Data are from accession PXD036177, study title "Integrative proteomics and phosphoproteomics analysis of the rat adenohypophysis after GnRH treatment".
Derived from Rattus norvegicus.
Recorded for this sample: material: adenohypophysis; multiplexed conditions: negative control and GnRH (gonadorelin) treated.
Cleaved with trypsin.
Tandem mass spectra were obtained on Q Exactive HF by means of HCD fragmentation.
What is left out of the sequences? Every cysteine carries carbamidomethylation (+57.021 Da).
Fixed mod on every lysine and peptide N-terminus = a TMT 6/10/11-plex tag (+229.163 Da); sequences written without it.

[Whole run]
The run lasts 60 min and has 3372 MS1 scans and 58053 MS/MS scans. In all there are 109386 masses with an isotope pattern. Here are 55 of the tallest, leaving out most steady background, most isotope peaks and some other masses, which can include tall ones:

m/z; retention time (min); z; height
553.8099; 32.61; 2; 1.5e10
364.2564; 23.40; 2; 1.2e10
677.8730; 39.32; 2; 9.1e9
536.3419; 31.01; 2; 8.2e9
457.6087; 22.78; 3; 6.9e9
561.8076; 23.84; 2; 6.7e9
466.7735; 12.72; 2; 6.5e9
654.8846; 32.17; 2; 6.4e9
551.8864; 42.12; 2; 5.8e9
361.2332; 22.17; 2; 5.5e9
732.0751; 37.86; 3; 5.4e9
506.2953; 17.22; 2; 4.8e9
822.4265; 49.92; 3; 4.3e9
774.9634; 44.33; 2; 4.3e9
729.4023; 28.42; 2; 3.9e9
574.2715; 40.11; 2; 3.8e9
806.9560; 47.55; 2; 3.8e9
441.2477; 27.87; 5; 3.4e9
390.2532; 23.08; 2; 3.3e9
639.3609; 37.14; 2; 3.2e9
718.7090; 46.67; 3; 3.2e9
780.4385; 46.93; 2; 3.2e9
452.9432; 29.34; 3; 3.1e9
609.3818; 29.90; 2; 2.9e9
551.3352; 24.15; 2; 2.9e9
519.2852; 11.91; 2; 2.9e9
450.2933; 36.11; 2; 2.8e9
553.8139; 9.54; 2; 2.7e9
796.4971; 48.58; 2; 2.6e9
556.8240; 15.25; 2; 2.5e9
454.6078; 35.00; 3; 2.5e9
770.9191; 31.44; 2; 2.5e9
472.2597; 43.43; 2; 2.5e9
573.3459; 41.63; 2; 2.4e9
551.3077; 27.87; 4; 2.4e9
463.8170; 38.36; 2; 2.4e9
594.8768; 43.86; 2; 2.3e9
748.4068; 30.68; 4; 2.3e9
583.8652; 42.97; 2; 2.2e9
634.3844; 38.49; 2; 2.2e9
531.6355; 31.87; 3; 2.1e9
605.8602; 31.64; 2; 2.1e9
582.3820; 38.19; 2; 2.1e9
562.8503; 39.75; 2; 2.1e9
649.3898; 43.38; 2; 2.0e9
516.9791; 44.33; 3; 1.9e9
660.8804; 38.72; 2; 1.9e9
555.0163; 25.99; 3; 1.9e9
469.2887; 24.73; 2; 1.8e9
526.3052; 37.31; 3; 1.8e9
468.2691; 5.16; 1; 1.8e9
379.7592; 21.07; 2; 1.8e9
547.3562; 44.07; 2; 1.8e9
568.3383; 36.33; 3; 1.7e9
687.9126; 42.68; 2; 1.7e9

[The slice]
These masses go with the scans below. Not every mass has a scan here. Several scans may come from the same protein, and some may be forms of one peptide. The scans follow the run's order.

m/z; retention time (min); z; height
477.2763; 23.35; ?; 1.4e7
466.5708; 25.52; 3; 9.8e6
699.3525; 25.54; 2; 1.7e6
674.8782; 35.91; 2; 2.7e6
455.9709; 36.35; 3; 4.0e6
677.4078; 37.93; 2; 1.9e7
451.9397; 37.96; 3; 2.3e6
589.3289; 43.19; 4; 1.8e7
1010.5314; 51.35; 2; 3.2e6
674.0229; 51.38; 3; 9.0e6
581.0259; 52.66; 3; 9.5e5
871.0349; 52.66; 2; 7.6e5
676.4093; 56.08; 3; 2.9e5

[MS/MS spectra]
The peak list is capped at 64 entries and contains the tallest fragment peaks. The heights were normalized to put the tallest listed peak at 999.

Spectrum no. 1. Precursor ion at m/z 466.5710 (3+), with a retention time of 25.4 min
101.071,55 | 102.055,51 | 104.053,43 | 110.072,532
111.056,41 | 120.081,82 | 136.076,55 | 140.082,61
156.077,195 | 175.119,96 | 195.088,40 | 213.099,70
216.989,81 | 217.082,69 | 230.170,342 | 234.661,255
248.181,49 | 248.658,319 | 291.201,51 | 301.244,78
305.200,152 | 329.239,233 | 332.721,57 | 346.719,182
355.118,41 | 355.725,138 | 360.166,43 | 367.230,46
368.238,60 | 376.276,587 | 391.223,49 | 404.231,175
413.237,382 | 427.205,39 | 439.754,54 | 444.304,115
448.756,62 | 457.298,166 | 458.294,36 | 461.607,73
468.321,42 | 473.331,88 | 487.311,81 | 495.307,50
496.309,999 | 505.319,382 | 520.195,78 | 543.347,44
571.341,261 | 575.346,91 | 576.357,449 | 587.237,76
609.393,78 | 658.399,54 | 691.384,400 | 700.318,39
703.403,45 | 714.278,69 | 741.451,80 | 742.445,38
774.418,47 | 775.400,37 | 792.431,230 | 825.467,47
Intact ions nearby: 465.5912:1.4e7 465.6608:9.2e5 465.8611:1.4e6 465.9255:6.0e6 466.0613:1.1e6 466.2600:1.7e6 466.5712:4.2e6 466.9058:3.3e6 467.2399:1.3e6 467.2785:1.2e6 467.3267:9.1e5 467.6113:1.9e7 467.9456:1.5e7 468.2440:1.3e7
Annotated peaks:
y1: 156.077
y2: 213.099
y3: 360.166
y4: 520.195
y6: 714.278
b1: 329.239
b2: 457.298
b3: 571.341
b5: 741.451
b6++: 439.754
y2-H2O: 195.088
a1: 301.244
a3: 543.347
internal-GHC: 355.118
imm Q: 101.071
imm H: 110.072
imm F: 120.081
whole tag: 230.170
Peptide matches:
* VQNIGHCFGH | 99%
Source protein: tRNA (34-2'-O)-methyltransferase regulator WDR6 (Wdr6, Q5XFW6)

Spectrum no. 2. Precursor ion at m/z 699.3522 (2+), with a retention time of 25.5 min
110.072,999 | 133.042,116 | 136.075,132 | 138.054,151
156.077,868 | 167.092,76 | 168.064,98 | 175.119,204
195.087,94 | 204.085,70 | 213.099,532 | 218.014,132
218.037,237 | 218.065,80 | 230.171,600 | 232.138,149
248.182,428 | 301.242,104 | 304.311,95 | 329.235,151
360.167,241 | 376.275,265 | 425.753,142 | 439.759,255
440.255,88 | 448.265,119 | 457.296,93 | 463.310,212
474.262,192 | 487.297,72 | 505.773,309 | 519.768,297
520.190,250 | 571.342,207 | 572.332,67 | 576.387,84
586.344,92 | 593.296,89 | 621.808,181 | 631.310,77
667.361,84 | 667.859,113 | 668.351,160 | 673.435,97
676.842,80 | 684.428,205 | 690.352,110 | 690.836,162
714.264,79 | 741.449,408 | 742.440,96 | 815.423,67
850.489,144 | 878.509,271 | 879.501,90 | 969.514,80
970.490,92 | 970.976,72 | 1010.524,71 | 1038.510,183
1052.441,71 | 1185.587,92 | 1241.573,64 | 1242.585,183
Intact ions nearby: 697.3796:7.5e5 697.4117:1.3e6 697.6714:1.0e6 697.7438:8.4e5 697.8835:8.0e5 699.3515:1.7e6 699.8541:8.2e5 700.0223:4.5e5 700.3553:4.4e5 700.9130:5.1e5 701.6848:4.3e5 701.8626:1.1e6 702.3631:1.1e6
The same neutral mass as scan 1, at another charge and at about the same time. Recurring here: that scan's b3, b5, b6++, y1, y2, y3, y4 and y6.
Annotated peaks:
y1: 156.077
y2: 213.099
y3: 360.167
y4: 520.190
y6: 714.264
b1: 329.235
b2: 457.296
b3: 571.342
b4: 684.428
b5: 741.449
b6: 878.509
b6++: 439.759
b7++: 519.768
b8: 1185.587
b8++: 593.296
b9++: 621.808
y2-H2O: 195.087
y9-NH3: 1052.441
a1: 301.242
parent-H2O++: 690.352
parent-NH3++: 690.836
imm H: 110.072
imm C(cam): 133.042
whole tag: 230.171
Peptide matches:
* VQNIGHCFGH | 99%
Source protein: tRNA (34-2'-O)-methyltransferase regulator WDR6 (Wdr6, Q5XFW6)

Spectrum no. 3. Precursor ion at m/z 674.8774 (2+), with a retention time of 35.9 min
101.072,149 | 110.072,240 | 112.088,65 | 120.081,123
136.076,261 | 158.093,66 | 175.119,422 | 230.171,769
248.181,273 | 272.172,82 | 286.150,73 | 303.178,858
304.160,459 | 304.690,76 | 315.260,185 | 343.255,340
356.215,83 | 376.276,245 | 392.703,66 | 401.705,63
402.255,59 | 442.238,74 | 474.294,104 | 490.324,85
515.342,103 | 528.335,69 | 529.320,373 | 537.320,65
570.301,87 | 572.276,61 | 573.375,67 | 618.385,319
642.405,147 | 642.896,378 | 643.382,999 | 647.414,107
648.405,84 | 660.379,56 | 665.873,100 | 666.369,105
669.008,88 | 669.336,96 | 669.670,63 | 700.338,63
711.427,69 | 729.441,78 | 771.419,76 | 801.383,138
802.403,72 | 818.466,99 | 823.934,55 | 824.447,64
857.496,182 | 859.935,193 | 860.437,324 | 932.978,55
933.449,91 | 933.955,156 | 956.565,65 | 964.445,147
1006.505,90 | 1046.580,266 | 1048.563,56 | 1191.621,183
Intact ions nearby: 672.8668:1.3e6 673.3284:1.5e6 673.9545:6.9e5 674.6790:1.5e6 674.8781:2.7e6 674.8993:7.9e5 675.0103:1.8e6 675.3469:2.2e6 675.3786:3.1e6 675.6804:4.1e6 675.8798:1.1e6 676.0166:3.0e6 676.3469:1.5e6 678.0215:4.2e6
Annotated peaks:
y1: 175.119
y2: 303.178
y9: 1006.505
b1: 343.255
b2: 474.294
b6: 818.466
b8: 1046.580
y1-NH3: 158.093
y2-NH3: 286.150
a1: 315.260
parent-H2O++: 665.873
parent-NH3++: 666.369
imm Q: 101.072
imm R-NH3: 112.088
whole tag: 230.171
Peptide matches:
* LMVSASIDQR | 99%
Source protein: tRNA (34-2'-O)-methyltransferase regulator WDR6 (Wdr6, Q5XFW6)

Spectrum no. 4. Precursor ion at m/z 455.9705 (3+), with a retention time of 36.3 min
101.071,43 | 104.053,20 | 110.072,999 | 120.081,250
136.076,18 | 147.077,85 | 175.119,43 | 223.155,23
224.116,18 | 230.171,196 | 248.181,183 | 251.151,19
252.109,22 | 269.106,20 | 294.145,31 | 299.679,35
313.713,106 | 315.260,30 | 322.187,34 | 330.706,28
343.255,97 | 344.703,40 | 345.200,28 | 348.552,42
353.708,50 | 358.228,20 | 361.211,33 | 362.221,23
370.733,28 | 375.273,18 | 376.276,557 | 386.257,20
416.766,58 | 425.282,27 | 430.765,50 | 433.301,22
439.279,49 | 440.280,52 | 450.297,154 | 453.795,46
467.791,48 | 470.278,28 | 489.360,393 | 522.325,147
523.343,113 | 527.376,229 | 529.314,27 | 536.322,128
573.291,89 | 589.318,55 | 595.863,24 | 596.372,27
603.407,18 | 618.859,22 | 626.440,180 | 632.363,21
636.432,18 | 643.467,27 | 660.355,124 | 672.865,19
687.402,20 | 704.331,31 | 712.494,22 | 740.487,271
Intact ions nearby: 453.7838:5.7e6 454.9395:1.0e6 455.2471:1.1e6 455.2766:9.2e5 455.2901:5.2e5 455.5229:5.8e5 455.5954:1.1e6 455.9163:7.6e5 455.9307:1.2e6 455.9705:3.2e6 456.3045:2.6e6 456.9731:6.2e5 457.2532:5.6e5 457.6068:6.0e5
Annotated peaks:
y1: 376.276
y2: 489.360
y3++: 313.713
y4++: 370.733
b1: 343.255
b3: 527.376
b4: 626.440
b5: 740.487
b6++: 439.279
y4-NH3++: 362.221
b6-NH3++: 430.765
a1: 315.260
a5: 712.494
parent-NH3+++: 450.297
internal-HL-CO: 223.155
internal-NH-CO: 224.116
internal-HL: 251.151
internal-NH: 252.109
imm H: 110.072
whole tag: 230.171
Peptide matches:
* LLAVNHLK | 95%
Source protein: HEAT repeat-containing protein 1 (Heatr1, M0R3U0)

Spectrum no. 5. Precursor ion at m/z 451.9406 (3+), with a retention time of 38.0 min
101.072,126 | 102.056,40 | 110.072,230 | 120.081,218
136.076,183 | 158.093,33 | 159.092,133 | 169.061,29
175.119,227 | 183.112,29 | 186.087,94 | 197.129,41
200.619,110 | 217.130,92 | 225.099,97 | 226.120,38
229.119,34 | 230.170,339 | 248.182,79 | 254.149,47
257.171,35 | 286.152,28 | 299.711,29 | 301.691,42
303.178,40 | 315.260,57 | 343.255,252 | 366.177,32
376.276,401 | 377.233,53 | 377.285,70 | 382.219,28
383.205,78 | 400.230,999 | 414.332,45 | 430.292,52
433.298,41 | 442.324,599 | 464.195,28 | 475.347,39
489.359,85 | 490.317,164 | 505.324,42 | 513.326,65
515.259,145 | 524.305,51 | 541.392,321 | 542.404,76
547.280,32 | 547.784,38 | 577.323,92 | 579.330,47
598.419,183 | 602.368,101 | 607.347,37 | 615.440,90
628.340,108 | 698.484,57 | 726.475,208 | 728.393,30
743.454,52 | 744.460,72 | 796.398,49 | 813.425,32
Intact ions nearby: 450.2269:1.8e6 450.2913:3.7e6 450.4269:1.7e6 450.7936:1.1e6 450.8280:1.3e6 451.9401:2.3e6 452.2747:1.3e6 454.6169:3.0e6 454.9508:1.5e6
Annotated peaks:
y1: 175.119
y2: 303.178
y3: 400.230
y3++: 200.619
y4: 515.259
y5: 628.340
y7: 813.425
b1: 343.255
b2: 442.324
b3: 541.392
b4: 598.419
b5: 726.475
y1-NH3: 158.093
y2-NH3: 286.152
y3-H2O: 382.219
y3-NH3: 383.205
y7-NH3: 796.398
a1: 315.260
a2: 414.332
internal-GQ: 186.087
internal-PQ: 226.120
internal-LD: 229.119
imm Q: 101.072
whole tag: 230.170
Peptide matches:
* LVVGQLDPQR | 99%
Source protein: Glutaminyl-peptide cyclotransferase-like protein (Qpctl, F7FB82)

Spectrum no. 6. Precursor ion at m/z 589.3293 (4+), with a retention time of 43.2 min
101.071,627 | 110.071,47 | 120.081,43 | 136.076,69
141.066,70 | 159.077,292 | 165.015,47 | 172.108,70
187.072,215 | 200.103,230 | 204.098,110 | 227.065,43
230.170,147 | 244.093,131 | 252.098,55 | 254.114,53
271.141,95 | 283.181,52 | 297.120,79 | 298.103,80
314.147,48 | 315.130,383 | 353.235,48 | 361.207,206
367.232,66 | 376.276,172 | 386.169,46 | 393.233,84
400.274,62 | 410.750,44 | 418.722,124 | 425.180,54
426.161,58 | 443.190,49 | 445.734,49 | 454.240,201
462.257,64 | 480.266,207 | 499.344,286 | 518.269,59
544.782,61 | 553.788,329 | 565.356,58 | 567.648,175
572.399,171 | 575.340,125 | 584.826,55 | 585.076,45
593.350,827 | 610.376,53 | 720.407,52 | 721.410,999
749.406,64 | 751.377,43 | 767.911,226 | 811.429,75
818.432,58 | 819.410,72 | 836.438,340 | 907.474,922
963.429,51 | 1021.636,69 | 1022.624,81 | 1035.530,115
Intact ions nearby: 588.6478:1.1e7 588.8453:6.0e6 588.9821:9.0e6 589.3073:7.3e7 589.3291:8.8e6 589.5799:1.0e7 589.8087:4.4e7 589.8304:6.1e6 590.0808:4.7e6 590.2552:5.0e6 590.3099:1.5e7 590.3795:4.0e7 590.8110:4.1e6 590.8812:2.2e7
Annotated peaks:
y1: 376.276
y3: 572.399
y12++: 767.911
y13++: 811.429
b2: 400.274
b3: 499.344
b5++: 367.232
b6++: 410.750
parent-H2O++++: 584.826
parent-NH3++++: 585.076
imm H: 110.071
whole tag: 230.170
Peptide matches:
* VAVPHSPGLCTSLPDPVK plus a sodium ion in place of a proton (+21.982 Da), site not determined | 40%
Source protein: Endosome-lysosome associated apoptosis and autophagy regulator 1 (Elapor1, F1MAB2), if the peptide is right

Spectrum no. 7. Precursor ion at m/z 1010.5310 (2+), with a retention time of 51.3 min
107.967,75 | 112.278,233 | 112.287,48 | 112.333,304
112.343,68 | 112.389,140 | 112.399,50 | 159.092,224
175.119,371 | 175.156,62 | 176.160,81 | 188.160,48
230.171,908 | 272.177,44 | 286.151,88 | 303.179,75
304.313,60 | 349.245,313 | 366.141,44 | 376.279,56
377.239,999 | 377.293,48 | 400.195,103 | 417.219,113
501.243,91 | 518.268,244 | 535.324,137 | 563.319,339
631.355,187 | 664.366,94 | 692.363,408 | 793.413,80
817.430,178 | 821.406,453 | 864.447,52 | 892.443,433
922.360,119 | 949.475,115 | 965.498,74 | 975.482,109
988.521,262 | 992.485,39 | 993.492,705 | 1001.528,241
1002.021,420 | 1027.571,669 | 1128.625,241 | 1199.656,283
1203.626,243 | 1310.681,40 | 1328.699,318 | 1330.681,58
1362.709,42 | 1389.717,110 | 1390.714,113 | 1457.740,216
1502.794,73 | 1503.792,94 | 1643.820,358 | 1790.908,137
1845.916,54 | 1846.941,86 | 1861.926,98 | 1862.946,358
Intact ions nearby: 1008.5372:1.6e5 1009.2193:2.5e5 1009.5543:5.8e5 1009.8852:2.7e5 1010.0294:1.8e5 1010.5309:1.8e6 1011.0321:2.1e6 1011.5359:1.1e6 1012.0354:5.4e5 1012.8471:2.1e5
Annotated peaks:
y1: 175.119
y2: 303.179
y3: 417.219
y4: 518.268
y5: 631.355
y6: 817.430
y8: 1027.571
y9: 1128.625
y10: 1199.656
y11: 1328.699
y12: 1457.740
y13: 1643.820
b1: 377.239
b2: 563.319
b3: 692.363
b4: 821.406
b5: 892.443
b6: 993.492
b8: 1203.626
b9: 1389.717
b10: 1502.794
y2-NH3: 286.151
y3-NH3: 400.195
y4-NH3: 501.243
y11-H2O: 1310.681
b6-H2O: 975.482
a1: 349.245
a2: 535.324
a3: 664.366
a4: 793.413
a5: 864.447
a6: 965.498
parent-H2O++: 1001.528
parent-NH3++: 1002.021
imm W: 159.092
whole tag: 230.171
b9 M+1: 1390.714
b10 M+1: 1503.792
Peptide matches:
* FWEEATPLWITNQR | 99%
Source protein: Ectonucleotide pyrophosphatase/phosphodiesterase family member 5 (Enpp5, P84039)

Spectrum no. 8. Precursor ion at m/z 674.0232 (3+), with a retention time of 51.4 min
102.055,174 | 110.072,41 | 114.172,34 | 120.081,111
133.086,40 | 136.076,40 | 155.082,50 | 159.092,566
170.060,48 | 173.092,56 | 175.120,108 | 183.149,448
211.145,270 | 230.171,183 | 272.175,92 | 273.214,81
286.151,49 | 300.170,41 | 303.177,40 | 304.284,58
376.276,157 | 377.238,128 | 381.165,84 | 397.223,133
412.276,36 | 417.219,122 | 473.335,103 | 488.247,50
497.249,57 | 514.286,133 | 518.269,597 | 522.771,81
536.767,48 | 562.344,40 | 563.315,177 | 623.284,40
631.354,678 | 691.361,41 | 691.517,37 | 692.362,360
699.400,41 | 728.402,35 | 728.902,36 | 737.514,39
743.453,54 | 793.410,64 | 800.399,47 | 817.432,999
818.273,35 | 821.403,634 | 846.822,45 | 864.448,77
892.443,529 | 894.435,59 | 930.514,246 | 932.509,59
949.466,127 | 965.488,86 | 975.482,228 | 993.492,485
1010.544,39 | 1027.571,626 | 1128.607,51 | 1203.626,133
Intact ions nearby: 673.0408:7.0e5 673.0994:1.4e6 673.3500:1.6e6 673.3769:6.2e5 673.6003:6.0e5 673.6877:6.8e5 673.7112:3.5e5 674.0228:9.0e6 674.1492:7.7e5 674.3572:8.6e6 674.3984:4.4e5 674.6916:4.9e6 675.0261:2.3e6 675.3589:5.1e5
Same neutral mass as scan 7, at another charge and at about the same time. Shared peaks include that scan's y1, y2, y3, y4, y5, y6, y8 and y9.
Annotated peaks:
y1: 175.120
y2: 303.177
y3: 417.219
y4: 518.269
y5: 631.354
y6: 817.432
y7: 930.514
y8: 1027.571
y8++: 514.286
y9: 1128.607
b1: 377.238
b2: 563.315
b3: 692.362
b4: 821.403
b5: 892.443
b6: 993.492
b8: 1203.626
y2-NH3: 286.151
y6-NH3: 800.399
y8-NH3: 1010.544
b6-H2O: 975.482
a4: 793.410
a5: 864.448
a6: 965.488
internal-AT-H2O: 155.082
internal-AT: 173.092
internal-PL-CO: 183.149
internal-PL: 211.145
internal-LW-CO: 272.175
internal-LW: 300.170
internal-PLW: 397.223
imm E: 102.055
imm F: 120.081
imm W: 159.092
whole tag: 230.171
Peptide matches:
* FWEEATPLWITNQR | 99%
Source protein: Ectonucleotide pyrophosphatase/phosphodiesterase family member 5 (Enpp5, P84039)

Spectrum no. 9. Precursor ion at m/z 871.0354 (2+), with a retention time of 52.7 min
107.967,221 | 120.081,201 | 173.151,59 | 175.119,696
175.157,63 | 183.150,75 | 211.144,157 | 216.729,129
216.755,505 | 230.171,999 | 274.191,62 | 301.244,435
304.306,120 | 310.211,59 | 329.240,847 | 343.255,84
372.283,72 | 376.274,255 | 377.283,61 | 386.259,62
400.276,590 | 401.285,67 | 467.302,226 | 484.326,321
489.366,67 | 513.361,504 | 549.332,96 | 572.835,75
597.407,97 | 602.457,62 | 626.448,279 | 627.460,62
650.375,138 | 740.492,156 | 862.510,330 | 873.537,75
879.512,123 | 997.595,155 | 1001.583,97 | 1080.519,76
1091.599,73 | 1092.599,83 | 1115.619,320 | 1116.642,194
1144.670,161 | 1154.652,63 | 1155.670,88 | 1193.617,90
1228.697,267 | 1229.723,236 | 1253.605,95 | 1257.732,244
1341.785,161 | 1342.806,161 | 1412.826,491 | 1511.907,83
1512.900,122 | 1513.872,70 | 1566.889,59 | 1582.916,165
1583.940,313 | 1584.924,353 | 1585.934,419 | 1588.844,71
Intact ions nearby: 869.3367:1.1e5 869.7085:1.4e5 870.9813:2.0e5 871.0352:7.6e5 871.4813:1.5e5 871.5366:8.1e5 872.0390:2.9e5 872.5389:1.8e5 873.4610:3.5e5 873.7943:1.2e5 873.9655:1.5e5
Annotated peaks:
y1: 175.119
y2: 274.191
y4: 484.326
y5: 597.407
y8: 1001.583
y9: 1115.619
y10: 1228.697
y11: 1341.785
y12: 1412.826
b1: 329.240
b2: 400.276
b3: 513.361
b4: 626.448
b5: 740.492
b7: 997.595
b8: 1144.670
b9: 1257.732
y4-NH3: 467.302
a1: 301.244
a2: 372.283
parent-NH3++: 862.510
internal-LP-CO: 183.150
internal-LP: 211.144
internal-PLV: 310.211
imm F: 120.081
whole tag: 230.171
Peptide matches:
* VALLNEQFLPLVR | 99%
Source protein: HEAT repeat-containing protein 1 (Heatr1, M0R3U0)

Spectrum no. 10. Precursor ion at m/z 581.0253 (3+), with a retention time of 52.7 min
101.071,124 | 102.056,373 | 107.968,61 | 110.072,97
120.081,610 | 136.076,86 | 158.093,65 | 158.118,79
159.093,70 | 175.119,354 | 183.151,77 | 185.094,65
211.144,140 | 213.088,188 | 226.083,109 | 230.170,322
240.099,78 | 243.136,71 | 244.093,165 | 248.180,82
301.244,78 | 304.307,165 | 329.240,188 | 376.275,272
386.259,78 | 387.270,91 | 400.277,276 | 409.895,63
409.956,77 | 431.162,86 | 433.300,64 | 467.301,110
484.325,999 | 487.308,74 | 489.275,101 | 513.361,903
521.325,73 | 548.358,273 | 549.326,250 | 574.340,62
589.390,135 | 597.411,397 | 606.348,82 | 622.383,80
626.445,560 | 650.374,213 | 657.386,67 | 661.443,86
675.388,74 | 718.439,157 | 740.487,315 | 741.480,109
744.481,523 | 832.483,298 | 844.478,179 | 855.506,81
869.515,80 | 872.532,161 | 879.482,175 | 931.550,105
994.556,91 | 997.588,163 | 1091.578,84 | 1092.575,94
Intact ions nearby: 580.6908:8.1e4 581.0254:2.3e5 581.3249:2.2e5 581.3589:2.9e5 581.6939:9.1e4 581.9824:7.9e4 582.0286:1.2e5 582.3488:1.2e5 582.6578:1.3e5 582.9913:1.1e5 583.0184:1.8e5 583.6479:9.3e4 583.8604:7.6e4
Same neutral mass as scan 9, at another charge and at about the same time. The peaks in common include scan 9's b2, b3, b4, b5, b7, y1, y4 and y5.
Annotated peaks:
y1: 175.119
y3: 387.270
y4: 484.325
y5: 597.411
y6: 744.481
y7: 872.532
b1: 329.240
b2: 400.277
b3: 513.361
b4: 626.445
b5: 740.487
b6: 869.515
b7: 997.588
y1-NH3: 158.093
y4-NH3: 467.301
y7-NH3: 855.506
y10-NH3++: 606.348
a1: 301.244
internal-LP-CO: 183.151
internal-LP: 211.144
internal-NE-H2O: 226.083
internal-NE: 244.093
imm Q: 101.071
imm E: 102.056
imm F: 120.081
whole tag: 230.170
Peptide matches:
* VALLNEQFLPLVR | 99%
Source protein: HEAT repeat-containing protein 1 (Heatr1, M0R3U0)

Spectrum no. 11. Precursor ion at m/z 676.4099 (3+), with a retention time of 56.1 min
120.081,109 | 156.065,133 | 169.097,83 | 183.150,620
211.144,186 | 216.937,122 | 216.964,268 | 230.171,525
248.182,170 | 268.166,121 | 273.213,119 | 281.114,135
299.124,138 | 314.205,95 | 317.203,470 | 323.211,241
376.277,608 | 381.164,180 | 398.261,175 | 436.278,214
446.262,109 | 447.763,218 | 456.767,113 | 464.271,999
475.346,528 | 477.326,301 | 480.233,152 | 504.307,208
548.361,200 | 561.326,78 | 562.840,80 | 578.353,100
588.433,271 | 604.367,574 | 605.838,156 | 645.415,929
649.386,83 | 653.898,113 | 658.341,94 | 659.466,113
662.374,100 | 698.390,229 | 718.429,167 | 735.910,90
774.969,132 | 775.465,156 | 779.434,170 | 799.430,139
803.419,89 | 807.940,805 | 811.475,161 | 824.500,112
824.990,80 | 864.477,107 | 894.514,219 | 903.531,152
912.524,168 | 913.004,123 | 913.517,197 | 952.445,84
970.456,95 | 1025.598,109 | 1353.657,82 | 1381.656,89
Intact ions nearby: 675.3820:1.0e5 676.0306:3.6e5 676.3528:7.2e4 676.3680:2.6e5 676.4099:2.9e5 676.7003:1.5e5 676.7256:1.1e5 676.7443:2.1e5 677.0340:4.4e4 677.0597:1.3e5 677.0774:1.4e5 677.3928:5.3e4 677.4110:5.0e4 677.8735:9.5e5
Annotated peaks:
y1: 376.277
y2: 475.346
y3: 588.433
y4: 659.466
y6: 903.531
b4: 698.390
b5: 811.475
b6: 912.524
b7: 1025.598
b6-H2O: 894.514
whole tag: 230.171
Peptide matches:
* EEPILTLVDEAIVK | 99%
Source protein: Protein kinase C epsilon type (Prkce, P09216)

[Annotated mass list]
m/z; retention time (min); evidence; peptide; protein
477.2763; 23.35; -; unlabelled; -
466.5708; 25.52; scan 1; VQNIGHCFGH; Wdr6
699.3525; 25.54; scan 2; VQNIGHCFGH; Wdr6
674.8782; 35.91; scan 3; LMVSASIDQR; Wdr6
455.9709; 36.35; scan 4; LLAVNHLK; Heatr1
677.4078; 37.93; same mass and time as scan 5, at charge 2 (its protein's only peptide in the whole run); LVVGQLDPQR; Qpctl (rests on one peptide)
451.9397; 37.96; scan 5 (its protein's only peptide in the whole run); LVVGQLDPQR; Qpctl (rests on one peptide)
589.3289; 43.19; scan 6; VAVPHSPGLCTSLPDPVK + a sodium ion in place of a proton (+21.982 Da) (site open) (only a guess); Elapor1, if the peptide is right
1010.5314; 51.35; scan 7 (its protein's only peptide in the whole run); FWEEATPLWITNQR; Enpp5 (rests on one peptide)
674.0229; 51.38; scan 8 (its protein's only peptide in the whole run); FWEEATPLWITNQR; Enpp5 (rests on one peptide)
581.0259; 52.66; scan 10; VALLNEQFLPLVR; Heatr1
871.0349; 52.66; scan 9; VALLNEQFLPLVR; Heatr1
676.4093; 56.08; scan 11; EEPILTLVDEAIVK; Prkce

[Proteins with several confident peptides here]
- Scans 1, 2 and 3: 2 peptides of tRNA (34-2'-O)-methyltransferase regulator WDR6 (Wdr6, Q5XFW6). These scans cover residues 248-257 and 1062-1071 of its 1125 residues.
- Scans 4, 9 and 10: 2 peptides of HEAT repeat-containing protein 1 (Heatr1, M0R3U0). These scans cover residues 418-430 and 496-503 of its 2143 residues.